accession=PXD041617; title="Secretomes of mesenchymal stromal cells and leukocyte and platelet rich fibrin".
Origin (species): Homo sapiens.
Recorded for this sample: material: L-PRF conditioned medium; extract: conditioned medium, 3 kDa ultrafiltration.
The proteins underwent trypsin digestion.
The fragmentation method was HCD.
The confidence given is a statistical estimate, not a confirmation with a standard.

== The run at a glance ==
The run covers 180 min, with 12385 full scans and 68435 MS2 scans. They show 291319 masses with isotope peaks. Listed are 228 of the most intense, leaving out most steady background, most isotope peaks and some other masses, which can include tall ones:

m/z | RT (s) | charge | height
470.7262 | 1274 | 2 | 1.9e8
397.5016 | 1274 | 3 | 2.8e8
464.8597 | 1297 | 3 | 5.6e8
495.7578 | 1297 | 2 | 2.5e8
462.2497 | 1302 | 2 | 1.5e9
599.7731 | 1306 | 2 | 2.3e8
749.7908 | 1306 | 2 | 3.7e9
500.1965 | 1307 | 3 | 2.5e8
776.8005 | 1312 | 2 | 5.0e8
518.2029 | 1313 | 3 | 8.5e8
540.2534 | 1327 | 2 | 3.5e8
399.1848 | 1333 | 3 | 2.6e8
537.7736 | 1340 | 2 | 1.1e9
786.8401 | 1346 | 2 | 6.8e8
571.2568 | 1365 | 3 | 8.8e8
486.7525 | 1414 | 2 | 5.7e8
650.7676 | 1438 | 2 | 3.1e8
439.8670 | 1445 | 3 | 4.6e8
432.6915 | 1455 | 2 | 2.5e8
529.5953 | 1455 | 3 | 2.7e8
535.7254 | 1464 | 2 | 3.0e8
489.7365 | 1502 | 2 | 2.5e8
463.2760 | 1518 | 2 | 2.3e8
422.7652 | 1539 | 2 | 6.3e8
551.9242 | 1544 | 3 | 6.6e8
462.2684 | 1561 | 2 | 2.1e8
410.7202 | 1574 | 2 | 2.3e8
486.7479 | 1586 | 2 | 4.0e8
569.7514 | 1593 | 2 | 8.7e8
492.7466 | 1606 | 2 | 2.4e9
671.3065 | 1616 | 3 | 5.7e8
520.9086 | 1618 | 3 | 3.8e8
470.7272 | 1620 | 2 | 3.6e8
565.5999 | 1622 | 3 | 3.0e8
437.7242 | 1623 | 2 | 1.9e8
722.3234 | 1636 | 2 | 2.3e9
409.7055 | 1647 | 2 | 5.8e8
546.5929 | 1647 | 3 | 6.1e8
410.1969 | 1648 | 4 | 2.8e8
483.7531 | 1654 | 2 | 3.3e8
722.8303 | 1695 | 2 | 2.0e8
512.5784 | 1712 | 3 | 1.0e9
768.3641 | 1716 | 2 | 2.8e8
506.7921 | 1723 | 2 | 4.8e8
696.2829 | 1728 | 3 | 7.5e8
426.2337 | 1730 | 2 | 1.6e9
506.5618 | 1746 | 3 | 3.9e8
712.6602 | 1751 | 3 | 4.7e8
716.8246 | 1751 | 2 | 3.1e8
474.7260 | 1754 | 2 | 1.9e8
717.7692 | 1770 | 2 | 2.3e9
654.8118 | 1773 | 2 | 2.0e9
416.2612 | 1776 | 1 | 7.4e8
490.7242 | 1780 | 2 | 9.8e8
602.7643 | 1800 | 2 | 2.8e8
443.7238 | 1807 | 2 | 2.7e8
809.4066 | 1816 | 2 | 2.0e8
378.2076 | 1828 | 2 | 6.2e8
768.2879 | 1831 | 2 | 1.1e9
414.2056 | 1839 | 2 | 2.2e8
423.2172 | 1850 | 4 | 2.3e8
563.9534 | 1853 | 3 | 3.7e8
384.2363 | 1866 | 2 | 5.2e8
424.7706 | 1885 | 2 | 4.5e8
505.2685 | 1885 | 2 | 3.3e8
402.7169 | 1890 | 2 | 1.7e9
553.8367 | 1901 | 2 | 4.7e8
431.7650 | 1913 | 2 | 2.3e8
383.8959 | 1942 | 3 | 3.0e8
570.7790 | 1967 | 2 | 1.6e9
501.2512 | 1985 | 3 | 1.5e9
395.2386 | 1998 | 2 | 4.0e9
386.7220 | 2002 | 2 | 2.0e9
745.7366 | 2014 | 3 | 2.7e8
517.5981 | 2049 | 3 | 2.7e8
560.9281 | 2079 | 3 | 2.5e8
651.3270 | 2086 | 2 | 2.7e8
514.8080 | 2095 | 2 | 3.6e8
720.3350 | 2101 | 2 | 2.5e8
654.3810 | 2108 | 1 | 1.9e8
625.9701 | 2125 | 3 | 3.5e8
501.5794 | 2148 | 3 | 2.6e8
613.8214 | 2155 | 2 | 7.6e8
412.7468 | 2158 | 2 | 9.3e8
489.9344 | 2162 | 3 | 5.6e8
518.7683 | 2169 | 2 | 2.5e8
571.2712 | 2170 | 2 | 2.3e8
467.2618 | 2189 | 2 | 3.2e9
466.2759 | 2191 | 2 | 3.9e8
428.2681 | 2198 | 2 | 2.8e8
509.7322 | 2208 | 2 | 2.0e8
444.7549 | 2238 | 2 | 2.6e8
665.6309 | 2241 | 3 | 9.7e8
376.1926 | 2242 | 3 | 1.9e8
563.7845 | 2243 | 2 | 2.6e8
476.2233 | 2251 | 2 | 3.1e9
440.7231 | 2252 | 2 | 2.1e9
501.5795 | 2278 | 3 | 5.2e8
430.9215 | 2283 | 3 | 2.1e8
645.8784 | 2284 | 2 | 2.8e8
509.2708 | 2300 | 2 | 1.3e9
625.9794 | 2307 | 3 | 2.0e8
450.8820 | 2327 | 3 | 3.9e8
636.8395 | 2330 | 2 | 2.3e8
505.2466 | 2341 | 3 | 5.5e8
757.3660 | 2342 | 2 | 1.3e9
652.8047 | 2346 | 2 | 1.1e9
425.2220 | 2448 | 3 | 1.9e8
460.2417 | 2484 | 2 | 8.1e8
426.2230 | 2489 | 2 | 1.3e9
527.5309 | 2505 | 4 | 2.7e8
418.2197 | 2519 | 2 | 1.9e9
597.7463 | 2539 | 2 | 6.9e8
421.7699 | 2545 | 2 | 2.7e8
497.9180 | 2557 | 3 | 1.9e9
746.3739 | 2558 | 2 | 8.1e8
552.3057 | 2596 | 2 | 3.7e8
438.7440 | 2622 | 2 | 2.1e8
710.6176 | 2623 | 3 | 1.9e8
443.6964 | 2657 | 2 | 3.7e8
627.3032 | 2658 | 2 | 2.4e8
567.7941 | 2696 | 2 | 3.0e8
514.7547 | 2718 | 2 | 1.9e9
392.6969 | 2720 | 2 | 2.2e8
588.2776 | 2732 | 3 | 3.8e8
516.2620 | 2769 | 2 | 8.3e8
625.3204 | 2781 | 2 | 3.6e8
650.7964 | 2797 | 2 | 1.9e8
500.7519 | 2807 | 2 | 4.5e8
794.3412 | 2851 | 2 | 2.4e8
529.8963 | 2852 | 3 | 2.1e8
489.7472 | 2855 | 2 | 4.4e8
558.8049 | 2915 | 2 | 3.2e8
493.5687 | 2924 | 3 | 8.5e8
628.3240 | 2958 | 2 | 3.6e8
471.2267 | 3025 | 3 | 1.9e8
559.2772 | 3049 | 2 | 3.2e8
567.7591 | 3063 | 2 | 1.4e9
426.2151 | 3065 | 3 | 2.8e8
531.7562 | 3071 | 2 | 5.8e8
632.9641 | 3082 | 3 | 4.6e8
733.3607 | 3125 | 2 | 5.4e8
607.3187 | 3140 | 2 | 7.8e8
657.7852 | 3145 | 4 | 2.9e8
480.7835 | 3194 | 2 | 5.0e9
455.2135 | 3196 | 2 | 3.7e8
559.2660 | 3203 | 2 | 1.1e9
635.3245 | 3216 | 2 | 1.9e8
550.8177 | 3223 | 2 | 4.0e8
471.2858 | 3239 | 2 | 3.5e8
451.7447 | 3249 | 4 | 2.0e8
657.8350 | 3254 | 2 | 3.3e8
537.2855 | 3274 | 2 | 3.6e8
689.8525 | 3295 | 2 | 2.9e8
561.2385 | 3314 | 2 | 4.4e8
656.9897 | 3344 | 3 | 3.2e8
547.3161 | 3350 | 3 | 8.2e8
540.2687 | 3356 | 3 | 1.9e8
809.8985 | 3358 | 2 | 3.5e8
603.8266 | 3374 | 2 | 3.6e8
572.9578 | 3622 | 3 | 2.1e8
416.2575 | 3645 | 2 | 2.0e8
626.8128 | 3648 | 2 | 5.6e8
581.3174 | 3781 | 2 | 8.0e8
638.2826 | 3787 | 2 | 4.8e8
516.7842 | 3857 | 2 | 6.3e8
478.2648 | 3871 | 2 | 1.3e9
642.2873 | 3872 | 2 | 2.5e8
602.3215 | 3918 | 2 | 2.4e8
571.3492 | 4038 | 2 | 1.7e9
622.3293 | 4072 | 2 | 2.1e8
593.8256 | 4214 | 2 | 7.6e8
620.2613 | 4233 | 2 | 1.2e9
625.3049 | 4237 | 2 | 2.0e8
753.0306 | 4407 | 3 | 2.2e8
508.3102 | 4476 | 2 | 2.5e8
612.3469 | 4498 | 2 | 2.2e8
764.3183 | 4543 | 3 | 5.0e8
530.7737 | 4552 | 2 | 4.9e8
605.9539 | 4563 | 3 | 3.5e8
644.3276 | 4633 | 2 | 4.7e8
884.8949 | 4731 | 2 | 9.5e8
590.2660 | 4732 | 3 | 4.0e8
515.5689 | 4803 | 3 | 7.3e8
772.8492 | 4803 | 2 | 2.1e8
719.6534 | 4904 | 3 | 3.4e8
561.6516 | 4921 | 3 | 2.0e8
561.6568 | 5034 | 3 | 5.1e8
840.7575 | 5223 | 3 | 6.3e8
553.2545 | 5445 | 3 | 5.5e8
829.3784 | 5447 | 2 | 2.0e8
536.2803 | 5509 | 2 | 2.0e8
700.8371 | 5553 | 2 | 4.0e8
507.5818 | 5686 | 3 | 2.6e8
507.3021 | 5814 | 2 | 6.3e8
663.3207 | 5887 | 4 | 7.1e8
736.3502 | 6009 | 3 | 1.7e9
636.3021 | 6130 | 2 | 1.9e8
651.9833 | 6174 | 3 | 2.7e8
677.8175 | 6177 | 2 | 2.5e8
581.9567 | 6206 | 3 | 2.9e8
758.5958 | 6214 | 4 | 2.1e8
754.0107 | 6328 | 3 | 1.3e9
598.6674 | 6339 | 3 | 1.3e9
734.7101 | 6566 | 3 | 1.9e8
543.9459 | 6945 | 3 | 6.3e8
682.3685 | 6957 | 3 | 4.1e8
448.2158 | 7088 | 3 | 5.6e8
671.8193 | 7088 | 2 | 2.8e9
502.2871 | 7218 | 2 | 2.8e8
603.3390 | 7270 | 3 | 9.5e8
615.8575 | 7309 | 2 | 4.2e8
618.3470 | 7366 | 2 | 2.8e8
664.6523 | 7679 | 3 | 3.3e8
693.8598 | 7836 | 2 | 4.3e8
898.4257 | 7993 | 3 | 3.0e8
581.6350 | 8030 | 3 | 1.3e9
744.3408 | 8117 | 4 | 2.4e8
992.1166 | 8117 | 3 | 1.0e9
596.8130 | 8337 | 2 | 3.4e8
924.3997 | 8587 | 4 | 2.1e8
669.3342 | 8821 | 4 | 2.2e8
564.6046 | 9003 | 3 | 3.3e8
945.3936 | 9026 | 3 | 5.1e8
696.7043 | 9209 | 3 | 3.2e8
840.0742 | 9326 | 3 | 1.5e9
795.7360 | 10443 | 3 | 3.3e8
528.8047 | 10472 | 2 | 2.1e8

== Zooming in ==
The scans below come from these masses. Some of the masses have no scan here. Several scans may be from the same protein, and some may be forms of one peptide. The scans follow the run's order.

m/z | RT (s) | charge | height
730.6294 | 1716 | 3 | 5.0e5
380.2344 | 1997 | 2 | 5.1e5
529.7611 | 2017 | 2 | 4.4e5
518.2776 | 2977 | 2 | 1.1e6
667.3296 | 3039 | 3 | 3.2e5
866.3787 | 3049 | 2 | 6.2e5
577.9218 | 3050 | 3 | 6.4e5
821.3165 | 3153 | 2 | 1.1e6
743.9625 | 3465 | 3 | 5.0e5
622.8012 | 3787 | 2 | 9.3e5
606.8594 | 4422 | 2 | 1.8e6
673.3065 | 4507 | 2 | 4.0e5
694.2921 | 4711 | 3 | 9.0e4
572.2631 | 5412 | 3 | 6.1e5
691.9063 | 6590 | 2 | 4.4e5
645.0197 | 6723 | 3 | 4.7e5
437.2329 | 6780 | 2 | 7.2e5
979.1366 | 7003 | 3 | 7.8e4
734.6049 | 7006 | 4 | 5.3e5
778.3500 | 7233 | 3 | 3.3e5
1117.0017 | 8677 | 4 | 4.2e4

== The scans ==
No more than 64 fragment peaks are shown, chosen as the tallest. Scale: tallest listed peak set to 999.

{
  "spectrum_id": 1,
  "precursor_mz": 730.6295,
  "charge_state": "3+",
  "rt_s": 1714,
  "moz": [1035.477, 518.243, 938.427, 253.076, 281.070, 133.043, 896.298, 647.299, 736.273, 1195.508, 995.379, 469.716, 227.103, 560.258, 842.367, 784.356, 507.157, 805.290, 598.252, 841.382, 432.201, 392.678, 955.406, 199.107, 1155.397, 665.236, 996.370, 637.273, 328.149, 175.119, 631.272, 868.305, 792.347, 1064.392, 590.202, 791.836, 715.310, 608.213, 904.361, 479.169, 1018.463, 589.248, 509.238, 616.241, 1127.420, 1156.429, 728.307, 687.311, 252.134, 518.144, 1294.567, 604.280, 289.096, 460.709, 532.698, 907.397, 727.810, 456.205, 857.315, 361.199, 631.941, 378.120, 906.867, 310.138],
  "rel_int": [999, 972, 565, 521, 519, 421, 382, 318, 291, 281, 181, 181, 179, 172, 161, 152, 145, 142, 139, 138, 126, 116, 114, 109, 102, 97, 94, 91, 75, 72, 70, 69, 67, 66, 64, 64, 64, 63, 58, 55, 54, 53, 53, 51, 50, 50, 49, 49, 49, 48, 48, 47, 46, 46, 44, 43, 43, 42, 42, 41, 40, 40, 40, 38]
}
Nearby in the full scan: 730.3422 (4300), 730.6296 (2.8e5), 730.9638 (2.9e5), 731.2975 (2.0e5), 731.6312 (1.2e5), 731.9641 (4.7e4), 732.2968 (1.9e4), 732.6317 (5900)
Peak labels: 175.119 -> y1 +R, 432.201 -> y3 +PC[+57.0215], 560.258 -> y5 +GA, 647.299 -> y6 +S, 784.356 -> y7 +H, 392.678 -> y7^2, 841.382 -> y8 +G, 938.427 -> y9 +P, 469.716 -> y9^2, 1035.477 -> y10 +P, 518.243 -> y10^2, 1195.508 -> y11 +C[+57.0215], 598.252 -> y11^2, 1294.567 -> y12 +V, 727.810 -> y13^2 +C[+57.0215], 791.836 -> y15^2 +GA, 842.367 -> y16^2 +T, 906.867 -> y17^2 +E, 955.406 -> y18^2 +P, 637.273 -> y18^3, 281.070 -> b2 +C[+39.9949]H, 378.120 -> b3 +P, 507.157 -> b4 +E, 608.213 -> b5 +T, 665.236 -> b6 +G, 736.273 -> b7 +A, 896.298 -> b8 +C[+57.0215], 995.379 -> b9 +V, 1155.397 -> b10 +C[+57.0215], 460.709 -> y9-H2O^2, 1018.463 -> y10-NH3, 509.238 -> y10-H2O^2, 589.248 -> y11-H2O^2, 590.202 -> b5-H2O, 253.076 -> a2, 479.169 -> a4, 868.305 -> a8, 199.107 -> PE-CO internal, 227.103 -> PE internal, 252.134 -> PPG internal, 289.096 -> GAC[+57.0215] internal, 310.138 -> PET-H2O internal, 328.149 -> PET internal, 456.205 -> PETGA internal, 616.241 -> PETGAC[+57.0215] internal, 133.043 -> immonium C(cam), 728.307 -> y13^2 iso1
Suggested sequence: C[+39.9949]HPETGAC[+57.0215]VC[+57.0215]PPGHSGAPC[+57.0215]R
Match probability: 0.75
Runners-up: nothing close

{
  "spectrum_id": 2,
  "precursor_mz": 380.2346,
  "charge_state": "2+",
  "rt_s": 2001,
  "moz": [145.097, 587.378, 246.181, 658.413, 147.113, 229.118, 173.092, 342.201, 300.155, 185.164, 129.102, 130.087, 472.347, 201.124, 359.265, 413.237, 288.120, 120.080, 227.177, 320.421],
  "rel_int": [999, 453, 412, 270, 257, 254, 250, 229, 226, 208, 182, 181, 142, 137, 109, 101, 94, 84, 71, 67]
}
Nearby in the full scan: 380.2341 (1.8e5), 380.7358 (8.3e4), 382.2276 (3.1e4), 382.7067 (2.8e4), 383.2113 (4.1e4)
Peak labels: 147.113 -> y1 +K, 246.181 -> y2 +V, 359.265 -> y3 +I, 472.347 -> y4 +L, 587.378 -> y5 +D, 658.413 -> y6 +A, 173.092 -> b2 +TA, 288.120 -> b3 +D, 129.102 -> y1-H2O, 130.087 -> y1-NH3, 145.097 -> a2, 201.124 -> DL-CO internal, 227.177 -> LI internal, 229.118 -> DL internal, 300.155 -> ADL internal, 342.201 -> DLI internal, 413.237 -> ADLI internal
Suggested sequence: TADLIVK
Match probability: 0.99
Runners-up: nothing close

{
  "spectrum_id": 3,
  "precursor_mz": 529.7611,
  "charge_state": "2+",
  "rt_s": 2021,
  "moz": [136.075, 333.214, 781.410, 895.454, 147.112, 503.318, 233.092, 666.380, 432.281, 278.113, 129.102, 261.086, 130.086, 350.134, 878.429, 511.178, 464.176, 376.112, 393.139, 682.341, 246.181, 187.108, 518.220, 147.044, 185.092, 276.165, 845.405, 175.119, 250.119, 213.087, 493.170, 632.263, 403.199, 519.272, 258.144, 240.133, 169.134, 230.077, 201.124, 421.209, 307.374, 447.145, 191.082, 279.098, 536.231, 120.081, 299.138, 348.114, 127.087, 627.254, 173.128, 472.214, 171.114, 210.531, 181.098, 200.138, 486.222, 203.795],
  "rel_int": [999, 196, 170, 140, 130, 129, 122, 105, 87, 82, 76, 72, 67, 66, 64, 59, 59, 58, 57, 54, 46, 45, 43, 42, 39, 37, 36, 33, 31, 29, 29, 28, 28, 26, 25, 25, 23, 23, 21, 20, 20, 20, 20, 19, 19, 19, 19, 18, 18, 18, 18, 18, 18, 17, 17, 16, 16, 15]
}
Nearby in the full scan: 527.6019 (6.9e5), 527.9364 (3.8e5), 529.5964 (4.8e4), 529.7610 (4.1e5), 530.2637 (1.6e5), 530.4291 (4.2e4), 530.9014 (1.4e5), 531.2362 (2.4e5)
Peak labels: 147.112 -> y1 +K, 246.181 -> y2 +V, 333.214 -> y3 +S, 432.281 -> y4 +V, 503.318 -> y5 +A, 666.380 -> y6 +Y, 781.410 -> y7 +D, 895.454 -> y8 +N, 278.113 -> b2 +YN, 393.139 -> b3 +D, 129.102 -> y1-H2O, 130.086 -> y1-NH3, 878.429 -> y8-NH3, 261.086 -> b2-NH3, 376.112 -> b3-NH3, 250.119 -> a2, 171.114 -> AV internal, 187.108 -> VS internal, 230.077 -> ND internal, 240.133 -> AVS-H2O internal, 258.144 -> AVS internal, 279.098 -> DY internal, 350.134 -> DYA internal, 421.209 -> YAVS internal, 464.176 -> NDYA internal, 136.075 -> immonium Y
Suggested sequence: YNDYAVSVK
Match probability: 0.99
Runners-up: nothing close

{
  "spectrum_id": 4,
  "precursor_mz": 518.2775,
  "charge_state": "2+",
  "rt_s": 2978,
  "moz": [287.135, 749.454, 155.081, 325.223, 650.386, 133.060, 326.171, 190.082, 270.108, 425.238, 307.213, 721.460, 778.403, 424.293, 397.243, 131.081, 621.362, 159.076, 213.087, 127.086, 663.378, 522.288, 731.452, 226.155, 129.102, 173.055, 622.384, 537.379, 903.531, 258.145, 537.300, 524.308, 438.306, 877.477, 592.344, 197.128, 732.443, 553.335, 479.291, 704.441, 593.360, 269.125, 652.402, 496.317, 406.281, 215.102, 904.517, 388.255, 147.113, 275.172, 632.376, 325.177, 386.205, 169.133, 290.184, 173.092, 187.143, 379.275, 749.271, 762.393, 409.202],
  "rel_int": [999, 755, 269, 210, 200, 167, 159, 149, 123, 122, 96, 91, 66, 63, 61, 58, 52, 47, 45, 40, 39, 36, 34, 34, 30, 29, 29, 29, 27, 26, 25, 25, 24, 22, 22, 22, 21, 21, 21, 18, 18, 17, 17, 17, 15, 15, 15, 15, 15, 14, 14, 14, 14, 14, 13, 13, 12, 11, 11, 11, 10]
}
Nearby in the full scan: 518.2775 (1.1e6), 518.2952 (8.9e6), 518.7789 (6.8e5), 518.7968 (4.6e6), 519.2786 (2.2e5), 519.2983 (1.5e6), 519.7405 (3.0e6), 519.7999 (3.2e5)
Peak labels: 147.113 -> y1 +K, 275.172 -> y2 +Q, 388.255 -> y3 +L, 592.344 -> y5 +GF, 663.378 -> y6 +A, 778.403 -> y7 +D, 877.477 -> y8 +V, 159.076 -> b2 +SA, 258.145 -> b3 +V, 129.102 -> y1-H2O, 131.081 -> a2
Suggested sequence: SAVDAGFLQK
Match probability: 0.90
Runners-up: nothing close

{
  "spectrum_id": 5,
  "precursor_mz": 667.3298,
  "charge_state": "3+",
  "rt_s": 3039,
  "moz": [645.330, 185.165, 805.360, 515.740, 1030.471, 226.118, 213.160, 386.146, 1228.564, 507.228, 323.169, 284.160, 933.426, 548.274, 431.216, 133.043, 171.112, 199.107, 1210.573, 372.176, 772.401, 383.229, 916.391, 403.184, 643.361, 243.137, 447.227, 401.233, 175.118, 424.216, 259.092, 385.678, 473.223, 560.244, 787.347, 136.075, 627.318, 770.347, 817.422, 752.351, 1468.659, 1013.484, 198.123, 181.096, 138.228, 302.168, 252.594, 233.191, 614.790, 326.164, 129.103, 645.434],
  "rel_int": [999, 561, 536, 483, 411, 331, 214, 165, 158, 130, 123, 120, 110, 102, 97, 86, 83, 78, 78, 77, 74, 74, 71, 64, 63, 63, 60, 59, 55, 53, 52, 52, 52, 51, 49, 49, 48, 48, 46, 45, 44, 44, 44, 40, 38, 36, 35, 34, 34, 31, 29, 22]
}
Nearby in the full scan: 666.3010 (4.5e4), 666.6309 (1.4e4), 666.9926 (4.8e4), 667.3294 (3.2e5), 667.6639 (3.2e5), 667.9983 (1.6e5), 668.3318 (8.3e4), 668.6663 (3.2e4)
Peak labels: 175.118 -> y1 +R, 447.227 -> y4 +SQG, 548.274 -> y5 +T, 645.330 -> y6 +P, 323.169 -> y6^2, 805.360 -> y7 +C[+57.0215], 403.184 -> y7^2, 933.426 -> y8 +Q, 1030.471 -> y9 +P, 515.740 -> y9^2, 1228.564 -> y11 +PT, 614.790 -> y11^2, 213.160 -> b2 +VI, 401.233 -> b4 +ST, 643.361 -> b6 +LE, 772.401 -> b7 +E, 627.318 -> y6-H2O, 787.347 -> y7-H2O, 916.391 -> y8-NH3, 507.228 -> y9-NH3^2, 1210.573 -> y11-H2O, 1468.659 -> y13-H2O, 383.229 -> b4-H2O, 185.165 -> a2, 171.112 -> PT-CO internal, 181.096 -> PT-H2O internal, 198.123 -> PQ-CO internal, 199.107 -> PT internal, 226.118 -> PQ internal, 259.092 -> EE internal, 284.160 -> IST-H2O internal, 302.168 -> IST internal, 372.176 -> LEE internal, 386.146 -> PQC[+57.0215] internal, 424.216 -> PTPQ internal, 473.223 -> TLEE internal, 133.043 -> immonium C(cam)
Suggested sequence: VISTLEEPTPQC[+57.0215]PTSQGR
Match probability: 0.99
Runners-up: nothing close

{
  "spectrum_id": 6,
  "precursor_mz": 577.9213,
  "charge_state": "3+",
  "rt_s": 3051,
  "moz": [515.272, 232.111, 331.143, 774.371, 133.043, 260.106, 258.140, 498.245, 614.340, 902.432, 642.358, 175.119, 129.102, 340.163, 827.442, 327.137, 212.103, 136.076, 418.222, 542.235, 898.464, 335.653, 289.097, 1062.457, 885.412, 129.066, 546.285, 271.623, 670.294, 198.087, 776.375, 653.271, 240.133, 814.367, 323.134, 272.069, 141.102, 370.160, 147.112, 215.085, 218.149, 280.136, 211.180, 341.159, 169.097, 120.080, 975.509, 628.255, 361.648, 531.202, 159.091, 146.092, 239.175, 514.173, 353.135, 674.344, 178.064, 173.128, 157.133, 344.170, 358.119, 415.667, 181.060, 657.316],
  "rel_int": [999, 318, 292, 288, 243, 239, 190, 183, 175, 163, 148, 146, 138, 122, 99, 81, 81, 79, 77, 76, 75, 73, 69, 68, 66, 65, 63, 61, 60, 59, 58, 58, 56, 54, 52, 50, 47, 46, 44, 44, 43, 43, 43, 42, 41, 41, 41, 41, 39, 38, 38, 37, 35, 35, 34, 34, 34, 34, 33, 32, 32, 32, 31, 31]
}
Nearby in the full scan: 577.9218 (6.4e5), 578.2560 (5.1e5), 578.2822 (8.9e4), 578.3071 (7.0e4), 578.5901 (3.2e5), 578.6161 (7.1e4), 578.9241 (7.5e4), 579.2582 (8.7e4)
Peak labels: 175.119 -> y1 +R, 418.222 -> y3 +GW, 515.272 -> y4 +P, 258.140 -> y4^2, 614.340 -> y5 +V, 774.371 -> y6 +C[+57.0215], 902.432 -> y7 +Q, 1062.457 -> y8 +C[+57.0215], 260.106 -> b2 +C[+57.0215]V, 331.143 -> b3 +A, 542.235 -> b5 +PN, 670.294 -> b6 +Q, 344.170 -> y2-NH3, 498.245 -> y4-NH3, 653.271 -> b6-NH3, 133.043 -> a1, 232.111 -> a2, 141.102 -> AP-CO internal, 169.097 -> AP internal, 212.103 -> PN internal, 289.097 -> QC[+57.0215] internal, 340.163 -> PNQ internal, 341.159 -> PGW internal, 159.091 -> immonium W
Suggested sequence: C[+57.0215]VAPNQC[+57.0215]QC[+57.0215]VPGWR
Match probability: 0.99
Runners-up: nothing close

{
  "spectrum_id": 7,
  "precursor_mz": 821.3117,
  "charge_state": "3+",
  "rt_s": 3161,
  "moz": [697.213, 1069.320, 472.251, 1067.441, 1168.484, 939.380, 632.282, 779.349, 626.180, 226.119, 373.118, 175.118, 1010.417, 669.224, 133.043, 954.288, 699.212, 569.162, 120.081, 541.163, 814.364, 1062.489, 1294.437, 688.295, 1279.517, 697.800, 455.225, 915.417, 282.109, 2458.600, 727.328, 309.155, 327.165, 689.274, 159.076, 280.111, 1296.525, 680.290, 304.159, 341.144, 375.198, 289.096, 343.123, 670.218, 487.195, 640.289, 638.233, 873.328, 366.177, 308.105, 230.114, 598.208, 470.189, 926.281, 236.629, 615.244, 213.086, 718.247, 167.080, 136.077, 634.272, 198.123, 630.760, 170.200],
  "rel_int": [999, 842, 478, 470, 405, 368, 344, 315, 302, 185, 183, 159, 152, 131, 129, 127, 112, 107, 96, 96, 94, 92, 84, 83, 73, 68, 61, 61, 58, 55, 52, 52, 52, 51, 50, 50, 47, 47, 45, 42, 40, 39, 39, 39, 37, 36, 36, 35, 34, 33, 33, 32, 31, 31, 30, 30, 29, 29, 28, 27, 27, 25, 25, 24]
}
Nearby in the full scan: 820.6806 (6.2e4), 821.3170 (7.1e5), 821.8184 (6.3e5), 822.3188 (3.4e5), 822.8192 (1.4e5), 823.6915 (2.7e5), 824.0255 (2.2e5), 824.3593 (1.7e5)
Peak labels: 175.118 -> y1 +R, 304.159 -> y2 +E, 375.198 -> y3 +A, 472.251 -> y4 +P, 236.629 -> y4^2, 632.282 -> y5 +C[+57.0215], 779.349 -> y6 +F, 939.380 -> y7 +C[+57.0215], 470.189 -> y7^2, 1010.417 -> y8 +A, 1067.441 -> y9 +G, 1168.484 -> y10 +T, 1296.525 -> y11 +Q, 569.162 -> b4, 626.180 -> b5 +G, 697.213 -> b6 +A, 954.288 -> b8 +PC[+57.0215], 1069.320 -> b9 +D, 1294.437 -> b11 +PQ, 455.225 -> y4-NH3, 615.244 -> y5-NH3, 1279.517 -> y11-NH3, 688.295 -> y12-H2O^2, 718.247 -> b13-NH3^2, 133.043 -> a1, 541.163 -> a4, 669.224 -> a6, 159.076 -> TG internal, 198.123 -> PQ-CO internal, 213.086 -> DP internal, 226.119 -> PQ internal, 230.114 -> QT internal, 280.111 -> C[+57.0215]F-CO internal, 289.096 -> GAC[+57.0215] internal, 308.105 -> C[+57.0215]F internal, 309.155 -> PQT-H2O internal, 327.165 -> PQT internal, 341.144 -> DPQ internal, 373.118 -> PC[+57.0215]D internal, 120.081 -> immonium F
Suggested sequence: C[+57.0215]Q[-17.0265]C[+57.0215]HGAPC[+57.0215]DPQTGAC[+57.0215]FC[+57.0215]PAER
Match probability: 0.50
Runners-up: nothing close

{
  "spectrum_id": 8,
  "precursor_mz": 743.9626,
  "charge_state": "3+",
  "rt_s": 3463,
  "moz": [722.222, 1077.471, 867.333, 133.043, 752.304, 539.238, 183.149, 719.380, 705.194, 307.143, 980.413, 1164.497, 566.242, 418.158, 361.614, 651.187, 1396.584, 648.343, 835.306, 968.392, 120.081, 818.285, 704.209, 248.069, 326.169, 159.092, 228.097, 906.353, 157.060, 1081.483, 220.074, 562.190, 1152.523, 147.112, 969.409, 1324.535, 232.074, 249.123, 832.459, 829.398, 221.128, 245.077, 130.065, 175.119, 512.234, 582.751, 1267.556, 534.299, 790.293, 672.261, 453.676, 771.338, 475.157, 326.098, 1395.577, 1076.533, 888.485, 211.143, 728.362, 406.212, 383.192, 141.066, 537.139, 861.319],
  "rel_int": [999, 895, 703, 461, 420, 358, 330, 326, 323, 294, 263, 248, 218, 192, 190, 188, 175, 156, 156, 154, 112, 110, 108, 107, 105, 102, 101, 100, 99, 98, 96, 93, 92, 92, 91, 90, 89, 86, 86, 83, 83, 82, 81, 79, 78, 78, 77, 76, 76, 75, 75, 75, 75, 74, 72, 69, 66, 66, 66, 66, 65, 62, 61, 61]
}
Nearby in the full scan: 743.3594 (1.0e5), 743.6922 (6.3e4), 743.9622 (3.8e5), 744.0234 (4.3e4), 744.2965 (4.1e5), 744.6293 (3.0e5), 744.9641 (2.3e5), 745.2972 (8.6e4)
Peak labels: 147.112 -> y1 +K, 307.143 -> y2 +C[+57.0215], 406.212 -> y3 +V, 566.242 -> y4 +C[+57.0215], 752.304 -> y6 +GE, 867.333 -> y7 +D, 980.413 -> y8 +I, 1077.471 -> y9 +P, 539.238 -> y9^2, 1164.497 -> y10 +S, 582.751 -> y10^2, 1324.535 -> y11 +C[+57.0215], 1395.577 -> y12 +A, 248.069 -> b2 +C[+57.0215]S, 537.139 -> b4 +C[+57.0215]E, 651.187 -> b5 +N, 722.222 -> b6 +A, 835.306 -> b7 +I, 906.353 -> b8 +A, 704.209 -> b6-H2O, 705.194 -> b6-NH3, 818.285 -> b7-NH3, 133.043 -> a1, 220.074 -> a2, 183.149 -> PI-CO internal, 211.143 -> PI internal, 232.074 -> AC[+57.0215] internal, 326.169 -> PID internal, 383.192 -> PIDG internal, 475.157 -> C[+57.0215]ENA internal, 512.234 -> PIDGE internal, 672.261 -> PIDGEC[+57.0215] internal
Suggested sequence: C[+57.0215]SC[+57.0215]ENAIAC[+57.0215]SPIDGEC[+57.0215]VC[+57.0215]K
Match probability: 0.99
Runners-up: nothing close

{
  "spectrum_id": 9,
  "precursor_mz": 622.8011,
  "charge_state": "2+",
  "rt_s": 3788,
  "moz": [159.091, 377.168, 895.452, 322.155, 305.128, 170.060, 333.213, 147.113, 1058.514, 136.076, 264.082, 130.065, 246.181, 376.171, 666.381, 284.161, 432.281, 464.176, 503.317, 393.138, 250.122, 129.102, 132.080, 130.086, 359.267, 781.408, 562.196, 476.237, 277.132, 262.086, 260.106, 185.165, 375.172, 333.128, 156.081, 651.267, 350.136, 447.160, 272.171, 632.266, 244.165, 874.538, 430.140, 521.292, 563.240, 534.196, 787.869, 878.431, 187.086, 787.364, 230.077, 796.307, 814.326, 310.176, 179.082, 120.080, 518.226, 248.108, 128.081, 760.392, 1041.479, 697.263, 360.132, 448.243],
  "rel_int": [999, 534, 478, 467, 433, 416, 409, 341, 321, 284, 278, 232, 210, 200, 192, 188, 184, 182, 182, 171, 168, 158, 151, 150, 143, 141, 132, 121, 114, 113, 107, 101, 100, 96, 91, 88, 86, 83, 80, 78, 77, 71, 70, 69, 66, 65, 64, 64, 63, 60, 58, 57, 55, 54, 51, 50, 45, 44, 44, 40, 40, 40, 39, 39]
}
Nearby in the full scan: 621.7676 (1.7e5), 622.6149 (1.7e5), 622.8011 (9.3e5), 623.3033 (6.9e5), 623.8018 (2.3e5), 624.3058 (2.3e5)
Compared with scan 3, the neutral mass is about 186.08 Da heavier. Recurring here: that scan's y1, y2, y3, y4, y5, y6, y7 and y8.
Peak labels: 147.113 -> y1 +K, 246.181 -> y2 +V, 333.213 -> y3 +S, 432.281 -> y4 +V, 503.317 -> y5 +A, 666.381 -> y6 +Y, 781.408 -> y7 +D, 895.452 -> y8 +N, 1058.514 -> y9 +Y, 129.102 -> y1-H2O, 130.086 -> y1-NH3, 878.431 -> y8-NH3, 1041.479 -> y9-NH3, 562.196 -> b4-NH3, 322.155 -> a2, 230.077 -> ND internal, 350.136 -> DYA internal, 393.138 -> YND internal, 464.176 -> NDYA internal, 136.076 -> immonium Y, 159.091 -> immonium W
Suggested sequence: WYNDYAVSVK
Match probability: 0.99
Runners-up: nothing close

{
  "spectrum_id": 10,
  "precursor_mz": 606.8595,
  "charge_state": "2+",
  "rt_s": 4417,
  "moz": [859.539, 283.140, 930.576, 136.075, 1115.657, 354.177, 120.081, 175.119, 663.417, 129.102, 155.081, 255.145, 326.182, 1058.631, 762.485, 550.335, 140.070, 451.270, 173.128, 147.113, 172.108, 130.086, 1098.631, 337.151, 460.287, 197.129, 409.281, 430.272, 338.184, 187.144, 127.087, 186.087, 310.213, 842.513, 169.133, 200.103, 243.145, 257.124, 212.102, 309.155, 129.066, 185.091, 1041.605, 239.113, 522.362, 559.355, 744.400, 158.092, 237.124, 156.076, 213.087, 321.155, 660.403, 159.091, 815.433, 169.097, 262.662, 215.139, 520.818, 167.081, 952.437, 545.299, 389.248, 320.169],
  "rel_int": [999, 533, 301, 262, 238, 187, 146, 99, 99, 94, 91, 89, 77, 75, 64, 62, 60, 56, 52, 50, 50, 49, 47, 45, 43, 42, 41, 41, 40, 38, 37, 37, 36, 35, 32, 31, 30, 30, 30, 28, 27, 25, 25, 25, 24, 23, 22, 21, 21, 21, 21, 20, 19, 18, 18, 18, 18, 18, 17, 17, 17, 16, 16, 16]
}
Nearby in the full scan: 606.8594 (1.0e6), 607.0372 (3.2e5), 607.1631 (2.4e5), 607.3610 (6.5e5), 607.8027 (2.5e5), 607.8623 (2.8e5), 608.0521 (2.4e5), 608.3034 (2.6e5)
Peak labels: 175.119 -> y1 +R, 338.184 -> y2 +Y, 451.270 -> y3 +I, 550.335 -> y4 +V, 663.417 -> y5 +L, 762.485 -> y6 +V, 859.539 -> y7 +P, 430.272 -> y7^2, 930.576 -> y8 +A, 1058.631 -> y9 +Q, 1115.657 -> y10 +G, 155.081 -> b2 +PG, 283.140 -> b3 +Q, 354.177 -> b4 +A, 158.092 -> y1-NH3, 320.169 -> y2-H2O, 321.155 -> y2-NH3, 842.513 -> y7-NH3, 1041.605 -> y9-NH3, 1098.631 -> y10-NH3, 337.151 -> b4-NH3, 127.087 -> a2, 255.145 -> a3, 326.182 -> a4, 169.097 -> AP internal, 169.133 -> PV-CO internal, 172.108 -> QA-CO internal, 186.087 -> GQ internal, 197.129 -> PV internal, 200.103 -> QA internal, 257.124 -> GQA internal, 310.213 -> PVL internal, 409.281 -> PVLV internal, 522.362 -> PVLVI internal, 136.075 -> immonium Y
Suggested sequence: PGQAPVLVIYR
Match probability: 0.99
Runners-up: nothing close

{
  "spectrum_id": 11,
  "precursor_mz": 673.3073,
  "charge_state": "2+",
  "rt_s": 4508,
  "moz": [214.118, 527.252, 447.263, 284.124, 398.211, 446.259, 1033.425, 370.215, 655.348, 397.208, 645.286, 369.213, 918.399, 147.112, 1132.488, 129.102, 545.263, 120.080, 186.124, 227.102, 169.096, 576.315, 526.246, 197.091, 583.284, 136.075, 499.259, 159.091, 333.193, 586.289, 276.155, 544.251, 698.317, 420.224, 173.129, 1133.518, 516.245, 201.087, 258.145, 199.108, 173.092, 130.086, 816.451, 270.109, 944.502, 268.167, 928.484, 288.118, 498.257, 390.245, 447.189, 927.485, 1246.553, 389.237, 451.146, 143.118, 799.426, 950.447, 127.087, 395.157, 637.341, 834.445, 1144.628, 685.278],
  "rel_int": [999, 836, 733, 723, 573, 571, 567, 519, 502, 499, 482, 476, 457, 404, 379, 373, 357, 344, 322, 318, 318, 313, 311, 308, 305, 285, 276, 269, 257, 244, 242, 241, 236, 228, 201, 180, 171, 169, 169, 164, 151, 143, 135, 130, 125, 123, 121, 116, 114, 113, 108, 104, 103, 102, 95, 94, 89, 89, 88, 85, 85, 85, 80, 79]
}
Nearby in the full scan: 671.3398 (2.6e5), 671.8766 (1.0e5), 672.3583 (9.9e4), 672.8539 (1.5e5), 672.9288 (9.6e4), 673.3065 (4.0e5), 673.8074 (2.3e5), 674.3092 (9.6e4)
Peak labels: 147.112 -> y1 +K, 333.193 -> y2 +W, 420.224 -> y3 +S, 583.284 -> y4 +Y, 698.317 -> y5 +D, 918.399 -> y7 +GY, 1033.425 -> y8 +D, 1132.488 -> y9 +V, 214.118 -> b2 +VN, 129.102 -> y1-H2O, 130.086 -> y1-NH3, 197.091 -> b2-NH3, 186.124 -> a2, 451.146 -> DGYD internal, 136.075 -> immonium Y, 159.091 -> immonium W
Suggested sequence: VNVDGYDYSWK
Match probability: 0.99
Runners-up: nothing close

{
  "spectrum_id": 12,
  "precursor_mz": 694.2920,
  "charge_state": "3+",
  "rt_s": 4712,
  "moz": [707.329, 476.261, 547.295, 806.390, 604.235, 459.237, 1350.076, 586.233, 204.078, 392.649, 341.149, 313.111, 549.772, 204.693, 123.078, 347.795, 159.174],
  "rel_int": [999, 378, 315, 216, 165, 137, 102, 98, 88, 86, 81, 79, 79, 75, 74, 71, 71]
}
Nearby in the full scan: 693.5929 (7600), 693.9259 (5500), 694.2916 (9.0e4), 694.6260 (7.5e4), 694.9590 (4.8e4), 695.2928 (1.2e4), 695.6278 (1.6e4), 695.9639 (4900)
Peak labels: 476.261 -> y4, 547.295 -> y5 +A, 707.329 -> y6 +C[+57.0215], 806.390 -> y7 +V, 604.235 -> b6, 459.237 -> y4-NH3, 313.111 -> b4-H2O, 586.233 -> b6-H2O
Suggested sequence: N[+0.9840]GGTC[+57.0215]LPENGNC[+57.0215]VC[+57.0215]APGFR
Match probability: 0.85
Runners-up: nothing close

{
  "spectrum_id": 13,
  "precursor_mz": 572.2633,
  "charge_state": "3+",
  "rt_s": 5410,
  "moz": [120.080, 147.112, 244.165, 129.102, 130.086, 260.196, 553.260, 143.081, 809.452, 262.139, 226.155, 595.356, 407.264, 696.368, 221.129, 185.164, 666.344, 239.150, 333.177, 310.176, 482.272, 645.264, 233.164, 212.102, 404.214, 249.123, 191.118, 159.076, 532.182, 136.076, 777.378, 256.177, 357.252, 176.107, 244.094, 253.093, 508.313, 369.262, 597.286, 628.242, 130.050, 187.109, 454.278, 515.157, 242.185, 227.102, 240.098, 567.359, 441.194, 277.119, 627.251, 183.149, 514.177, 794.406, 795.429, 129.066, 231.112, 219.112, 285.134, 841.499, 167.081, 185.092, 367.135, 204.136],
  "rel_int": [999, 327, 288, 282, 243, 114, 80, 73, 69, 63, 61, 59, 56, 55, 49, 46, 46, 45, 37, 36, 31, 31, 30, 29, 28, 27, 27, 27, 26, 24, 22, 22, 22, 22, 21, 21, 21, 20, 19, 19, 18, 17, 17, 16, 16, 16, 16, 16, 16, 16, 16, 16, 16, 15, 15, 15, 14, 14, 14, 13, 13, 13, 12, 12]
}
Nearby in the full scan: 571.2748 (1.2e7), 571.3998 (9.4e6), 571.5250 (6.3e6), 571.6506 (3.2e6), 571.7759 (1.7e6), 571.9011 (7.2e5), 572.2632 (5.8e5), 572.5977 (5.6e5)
Peak labels: none made
Suggested sequence: none found

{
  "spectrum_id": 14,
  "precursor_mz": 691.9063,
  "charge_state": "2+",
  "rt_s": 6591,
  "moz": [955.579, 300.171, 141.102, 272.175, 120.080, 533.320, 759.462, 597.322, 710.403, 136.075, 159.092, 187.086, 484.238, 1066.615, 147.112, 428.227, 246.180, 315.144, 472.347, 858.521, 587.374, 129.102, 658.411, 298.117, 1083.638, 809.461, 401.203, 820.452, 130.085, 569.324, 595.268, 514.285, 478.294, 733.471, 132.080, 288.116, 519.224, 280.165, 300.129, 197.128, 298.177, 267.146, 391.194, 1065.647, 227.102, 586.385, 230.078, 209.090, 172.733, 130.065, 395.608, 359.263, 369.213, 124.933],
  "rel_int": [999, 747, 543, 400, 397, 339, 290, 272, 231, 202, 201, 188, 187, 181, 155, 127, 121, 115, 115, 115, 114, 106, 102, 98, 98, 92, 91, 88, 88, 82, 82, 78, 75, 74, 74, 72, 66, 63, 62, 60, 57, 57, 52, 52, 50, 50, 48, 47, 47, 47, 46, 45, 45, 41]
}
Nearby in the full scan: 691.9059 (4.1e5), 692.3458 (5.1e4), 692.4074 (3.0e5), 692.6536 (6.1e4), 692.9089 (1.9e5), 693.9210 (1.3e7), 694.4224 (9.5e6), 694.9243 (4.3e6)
Compared with scan 2, the neutral mass is about 623.34 Da heavier. Shared peaks include that scan's y1, y2, y3, y4, y5 and y6.
Peak labels: 147.112 -> y1 +K, 246.180 -> y2 +V, 359.263 -> y3 +I, 472.347 -> y4 +L, 587.374 -> y5 +D, 658.411 -> y6 +A, 759.462 -> y7 +T, 858.521 -> y8 +V, 955.579 -> y9 +P, 478.294 -> y9^2, 1083.638 -> y10 +Q, 300.171 -> b2 +LW, 428.227 -> b3 +Q, 129.102 -> y1-H2O, 130.085 -> y1-NH3, 1066.615 -> y10-NH3, 533.320 -> y10-H2O^2, 272.175 -> a2, 197.128 -> PV internal, 280.165 -> PVT-H2O internal, 288.116 -> TAD internal, 298.177 -> PVT internal, 315.144 -> WQ internal, 369.213 -> PVTA internal, 401.203 -> TADL internal, 484.238 -> PVTAD internal, 597.322 -> PVTADL internal, 159.092 -> immonium W
Suggested sequence: LWQPVTADLIVK
Match probability: 0.99
Runners-up: nothing close

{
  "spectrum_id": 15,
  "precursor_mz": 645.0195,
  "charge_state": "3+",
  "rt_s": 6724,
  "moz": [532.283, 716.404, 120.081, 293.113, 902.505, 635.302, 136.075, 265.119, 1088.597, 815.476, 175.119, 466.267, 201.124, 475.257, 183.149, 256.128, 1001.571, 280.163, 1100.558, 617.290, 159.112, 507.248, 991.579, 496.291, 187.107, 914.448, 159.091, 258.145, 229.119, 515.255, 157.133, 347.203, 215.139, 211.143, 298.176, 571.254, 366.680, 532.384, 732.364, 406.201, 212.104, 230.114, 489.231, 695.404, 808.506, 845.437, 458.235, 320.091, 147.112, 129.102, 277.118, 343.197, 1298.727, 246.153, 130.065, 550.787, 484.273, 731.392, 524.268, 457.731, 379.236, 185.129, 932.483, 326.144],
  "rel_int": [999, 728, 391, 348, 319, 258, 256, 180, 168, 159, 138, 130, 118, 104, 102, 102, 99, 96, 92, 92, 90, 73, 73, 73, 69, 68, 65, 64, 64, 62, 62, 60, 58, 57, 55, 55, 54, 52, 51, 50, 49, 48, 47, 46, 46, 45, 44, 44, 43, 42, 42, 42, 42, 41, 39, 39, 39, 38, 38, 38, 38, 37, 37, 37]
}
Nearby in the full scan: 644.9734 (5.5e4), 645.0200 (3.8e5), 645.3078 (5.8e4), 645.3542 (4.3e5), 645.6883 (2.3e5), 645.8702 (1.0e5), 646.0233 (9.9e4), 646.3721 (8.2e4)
Peak labels: 175.119 -> y1 +R, 246.153 -> y2 +A, 347.203 -> y3 +T, 475.257 -> y4 +Q, 532.283 -> y5 +G, 716.404 -> y7 +AL, 815.476 -> y8 +V, 902.505 -> y9 +S, 1001.571 -> y10 +V, 1088.597 -> y11 +S, 1298.727 -> y13 +PL, 293.113 -> b2 +YE, 406.201 -> b3 +L, 507.248 -> b4 +T, 635.302 -> b5 +Q, 732.364 -> b6 +P, 845.437 -> b7 +L, 932.483 -> b8 +S, 458.235 -> y4-NH3, 515.255 -> y5-NH3, 489.231 -> b4-H2O, 617.290 -> b5-H2O, 914.448 -> b8-H2O, 1100.558 -> b10-H2O, 265.119 -> a2, 157.133 -> AL-CO internal, 159.112 -> SV-CO internal, 183.149 -> PL-CO internal, 185.129 -> AL internal, 187.107 -> SV internal, 201.124 -> LS internal, 211.143 -> PL internal, 212.104 -> TQ-H2O internal, 215.139 -> LT internal, 230.114 -> TQ internal, 258.145 -> SVA internal, 280.163 -> PLS-H2O internal, 298.176 -> PLS internal, 343.197 -> LTQ internal, 484.273 -> PLSVS internal, 136.075 -> immonium Y
Suggested sequence: YELTQPLSVSVALGQTAR
Match probability: 0.99
Runners-up: nothing close

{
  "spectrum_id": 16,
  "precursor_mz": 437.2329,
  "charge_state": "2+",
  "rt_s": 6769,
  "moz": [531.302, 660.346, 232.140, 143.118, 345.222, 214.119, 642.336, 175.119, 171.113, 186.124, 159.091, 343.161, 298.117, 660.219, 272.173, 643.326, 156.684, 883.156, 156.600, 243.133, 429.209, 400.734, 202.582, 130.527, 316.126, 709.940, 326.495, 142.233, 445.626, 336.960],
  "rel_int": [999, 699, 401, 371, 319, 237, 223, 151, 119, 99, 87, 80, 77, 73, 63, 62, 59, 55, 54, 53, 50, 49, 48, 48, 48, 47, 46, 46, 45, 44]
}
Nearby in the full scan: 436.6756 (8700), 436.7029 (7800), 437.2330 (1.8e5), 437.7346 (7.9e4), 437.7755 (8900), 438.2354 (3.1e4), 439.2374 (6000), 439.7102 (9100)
Peak labels: 175.119 -> y1 +R, 232.140 -> y2 +G, 345.222 -> y3 +L, 531.302 -> y4 +W, 660.346 -> y5 +E, 214.119 -> b2 +[+43.0058]-GL, 343.161 -> b3 +E, 643.326 -> y5-NH3, 186.124 -> a2, 143.118 -> LG-CO internal, 171.113 -> LG internal, 243.133 -> LE internal, 298.117 -> EW-H2O internal, 316.126 -> EW internal, 159.091 -> immonium W
Suggested sequence: [+43.0058]-GLEWLGR
Match probability: 0.85
Runners-up: nothing close

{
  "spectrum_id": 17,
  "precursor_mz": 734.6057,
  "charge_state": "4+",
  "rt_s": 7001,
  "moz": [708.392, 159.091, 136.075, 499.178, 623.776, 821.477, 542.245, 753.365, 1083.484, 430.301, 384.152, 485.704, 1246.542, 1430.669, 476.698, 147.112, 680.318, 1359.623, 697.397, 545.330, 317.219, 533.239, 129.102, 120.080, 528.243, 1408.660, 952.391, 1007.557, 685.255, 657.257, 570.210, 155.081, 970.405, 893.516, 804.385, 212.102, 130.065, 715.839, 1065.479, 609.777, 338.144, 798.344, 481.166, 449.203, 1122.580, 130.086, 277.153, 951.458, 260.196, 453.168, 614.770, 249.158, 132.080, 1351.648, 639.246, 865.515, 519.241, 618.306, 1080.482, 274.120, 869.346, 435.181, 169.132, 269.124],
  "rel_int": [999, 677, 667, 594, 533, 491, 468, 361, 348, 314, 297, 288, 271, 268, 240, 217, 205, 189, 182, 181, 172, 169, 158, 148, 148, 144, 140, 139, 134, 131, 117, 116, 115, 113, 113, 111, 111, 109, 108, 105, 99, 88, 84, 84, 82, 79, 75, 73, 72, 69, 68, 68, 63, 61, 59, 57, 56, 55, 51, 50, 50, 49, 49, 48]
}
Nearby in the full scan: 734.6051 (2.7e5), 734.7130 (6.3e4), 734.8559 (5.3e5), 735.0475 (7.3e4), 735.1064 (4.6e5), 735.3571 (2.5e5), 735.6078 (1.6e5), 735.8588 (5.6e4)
Peak labels: 147.112 -> y1 +K, 260.196 -> y2 +I, 317.219 -> y3 +G, 430.301 -> y4 +L, 545.330 -> y5 +D, 708.392 -> y6 +Y, 821.477 -> y7 +I, 1007.557 -> y8 +W, 1122.580 -> y9 +D, 1351.648 -> y12 +GGD, 1408.660 -> y13 +G, 753.365 -> y14^2 +P, 869.346 -> b8, 435.181 -> b8^2, 970.405 -> b9 +T, 485.704 -> b9^2, 1083.484 -> b10 +L, 542.245 -> b10^2, 1246.542 -> b11 +Y, 623.776 -> b11^2, 1359.623 -> b12 +L, 680.318 -> b12^2, 1430.669 -> b13 +A, 715.839 -> b13^2, 129.102 -> y1-H2O, 130.086 -> y1-NH3, 952.391 -> b9-H2O, 476.698 -> b9-H2O^2, 1065.479 -> b10-H2O, 533.239 -> b10-H2O^2, 614.770 -> b11-H2O^2, 155.081 -> PG internal, 212.102 -> PGG internal, 249.158 -> LY-CO internal, 269.124 -> PGGG internal, 277.153 -> LY internal, 384.152 -> PGGGD internal, 449.203 -> YDLG internal, 499.178 -> PGGGDD internal, 136.075 -> immonium Y, 159.091 -> immonium W
Suggested sequence: YTHGHGSETLYLAPGGGDDWIYDLGIK
Match probability: 0.99
Runners-up: nothing close

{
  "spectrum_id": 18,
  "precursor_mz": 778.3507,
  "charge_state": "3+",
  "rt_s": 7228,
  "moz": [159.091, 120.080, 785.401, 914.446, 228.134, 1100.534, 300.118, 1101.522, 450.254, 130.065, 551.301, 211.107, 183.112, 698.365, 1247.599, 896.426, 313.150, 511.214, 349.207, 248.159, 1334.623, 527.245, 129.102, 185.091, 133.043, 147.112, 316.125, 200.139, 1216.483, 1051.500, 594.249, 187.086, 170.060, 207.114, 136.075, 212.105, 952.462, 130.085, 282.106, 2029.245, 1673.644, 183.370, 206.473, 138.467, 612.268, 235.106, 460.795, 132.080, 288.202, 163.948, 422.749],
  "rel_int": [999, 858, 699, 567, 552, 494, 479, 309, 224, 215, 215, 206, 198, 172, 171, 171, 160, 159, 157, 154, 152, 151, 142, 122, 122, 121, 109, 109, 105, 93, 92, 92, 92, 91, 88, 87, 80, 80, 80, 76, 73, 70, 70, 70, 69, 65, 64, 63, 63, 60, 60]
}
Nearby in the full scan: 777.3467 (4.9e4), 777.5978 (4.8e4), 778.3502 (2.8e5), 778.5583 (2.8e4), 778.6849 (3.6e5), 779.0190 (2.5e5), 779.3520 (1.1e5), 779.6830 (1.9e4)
Peak labels: 147.112 -> y1 +K, 248.159 -> y2 +T, 349.207 -> y3 +T, 450.254 -> y4 +T, 551.301 -> y5 +T, 698.365 -> y6 +F, 785.401 -> y7 +S, 914.446 -> y8 +E, 1247.599 -> y10 +FW, 1334.623 -> y11 +S, 228.134 -> b2 +LN, 527.245 -> b5 +PSD, 129.102 -> y1-H2O, 130.085 -> y1-NH3, 896.426 -> y8-H2O, 211.107 -> b2-NH3, 1216.483 -> b11-NH3, 200.139 -> a2, 185.091 -> PS internal, 207.114 -> SF-CO internal, 235.106 -> SF internal, 282.106 -> PSD-H2O internal, 300.118 -> PSD internal, 313.150 -> PNT internal, 316.125 -> WE internal, 511.214 -> PSDPN internal, 120.080 -> immonium F, 133.043 -> immonium C(cam), 159.091 -> immonium W
Suggested sequence: LNPSDPNTC[+57.0215]SFWESFTTTTK
Match probability: 0.99
Runners-up: nothing close

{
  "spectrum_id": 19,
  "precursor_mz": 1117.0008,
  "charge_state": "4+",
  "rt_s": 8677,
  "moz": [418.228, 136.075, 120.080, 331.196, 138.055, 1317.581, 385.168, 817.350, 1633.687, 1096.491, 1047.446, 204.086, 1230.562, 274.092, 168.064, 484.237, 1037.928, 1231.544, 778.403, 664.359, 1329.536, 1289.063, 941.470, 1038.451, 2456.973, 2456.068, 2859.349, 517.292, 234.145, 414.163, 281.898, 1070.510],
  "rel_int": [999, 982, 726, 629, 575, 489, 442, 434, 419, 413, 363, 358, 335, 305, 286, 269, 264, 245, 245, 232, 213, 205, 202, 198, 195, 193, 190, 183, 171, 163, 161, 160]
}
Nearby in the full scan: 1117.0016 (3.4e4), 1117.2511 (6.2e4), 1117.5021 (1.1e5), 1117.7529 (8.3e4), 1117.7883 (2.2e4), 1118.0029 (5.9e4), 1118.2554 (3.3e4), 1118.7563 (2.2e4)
Peak labels: 234.145 -> y2 +SK, 331.196 -> y3 +P, 418.228 -> y4 +S, 517.292 -> y5 +V, 664.359 -> y6 +F, 778.403 -> y7 +N, 941.470 -> y8 +Y, 1070.510 -> y9 +E, 1230.562 -> y10 +C[+57.0215], 1317.581 -> y11 +S, 1038.451 -> y17^2, 1633.687 -> b13, 817.350 -> b13^2, 1096.491 -> b18^2, 385.168 -> PTGE internal, 414.163 -> YYS internal, 484.237 -> PTGEV internal, 120.080 -> immonium F, 136.075 -> immonium Y
Suggested sequence: IHHGFLYDEEDYNPFSQVPTGEVFYYSC[+57.0215]EYNFVSPSK
Match probability: 0.90
Runners-up: nothing close

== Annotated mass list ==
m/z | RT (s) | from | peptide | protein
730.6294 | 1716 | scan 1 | C[+39.9949]HPETGAC[+57.0215]VC[+57.0215]PPGHSGAPC[+57.0215]R (uncertain) | PEAR1, if the peptide is right
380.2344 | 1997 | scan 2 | TADLIVK | CPB2
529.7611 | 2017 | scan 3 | YNDYAVSVK | IGHV6-1
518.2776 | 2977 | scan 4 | SAVDAGFLQK | DBH
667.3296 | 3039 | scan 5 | VISTLEEPTPQC[+57.0215]PTSQGR | DBH
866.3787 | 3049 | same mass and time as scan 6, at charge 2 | C[+57.0215]VAPNQC[+57.0215]QC[+57.0215]VPGWR | PEAR1
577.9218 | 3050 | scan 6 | C[+57.0215]VAPNQC[+57.0215]QC[+57.0215]VPGWR | PEAR1
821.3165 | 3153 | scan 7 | C[+57.0215]Q[-17.0265]C[+57.0215]HGAPC[+57.0215]DPQTGAC[+57.0215]FC[+57.0215]PAER (uncertain) | PEAR1, if the peptide is right
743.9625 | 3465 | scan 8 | C[+57.0215]SC[+57.0215]ENAIAC[+57.0215]SPIDGEC[+57.0215]VC[+57.0215]K | PEAR1
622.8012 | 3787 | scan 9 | WYNDYAVSVK | IGHV6-1
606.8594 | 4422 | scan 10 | PGQAPVLVIYR | IGLV3-9
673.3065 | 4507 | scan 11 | VNVDGYDYSWK | CPB2
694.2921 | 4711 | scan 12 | N[+0.9840]GGTC[+57.0215]LPENGNC[+57.0215]VC[+57.0215]APGFR | PEAR1
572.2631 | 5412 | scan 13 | unlabelled | -
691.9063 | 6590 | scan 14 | LWQPVTADLIVK | CPB2
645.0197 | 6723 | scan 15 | YELTQPLSVSVALGQTAR | IGLV3-9
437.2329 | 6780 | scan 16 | [+43.0058]-GLEWLGR | IGHV6-1 (or a close relative)
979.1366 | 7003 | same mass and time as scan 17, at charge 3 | YTHGHGSETLYLAPGGGDDWIYDLGIK | CPB2
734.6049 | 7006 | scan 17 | YTHGHGSETLYLAPGGGDDWIYDLGIK | CPB2
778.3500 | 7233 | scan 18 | LNPSDPNTC[+57.0215]SFWESFTTTTK | PEAR1
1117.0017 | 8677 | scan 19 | IHHGFLYDEEDYNPFSQVPTGEVFYYSC[+57.0215]EYNFVSPSK | CFHR5

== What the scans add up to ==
- Scans 2, 11, 14 and 17: 4 peptides of Carboxypeptidase B2 (CPB2, Q96IY4). These scans cover residues 53-64, 223-233 and 353-379 of its 423 residues.
- Scans 3, 9 and 16: 3 peptides of Immunoglobulin heavy variable 6-1 (IGHV6-1, A0A0B4J1U7). These scans cover residues 66-72 and 79-88 of its 121 residues. 1 of the peptides could also come from a close relative.
- Scans 4 and 5: 2 peptides of Dopamine beta-hydroxylase (DBH, P09172). These scans cover residues 505-514 and 585-602 of its 617 residues.
- Scans 6, 8, 12 and 18: 4 peptides of Platelet endothelial aggregation receptor 1 (PEAR1, Q5VY43). These scans cover residues 21-40, 114-127, 451-469 and 584-602 of its 1037 residues. Scans 1 and 7 may belong here too.
- Scans 10 and 15: 2 peptides of Immunoglobulin lambda variable 3-9 (IGLV3-9, A0A075B6K5). These scans cover residues 21-38 and 58-68 of its 115 residues.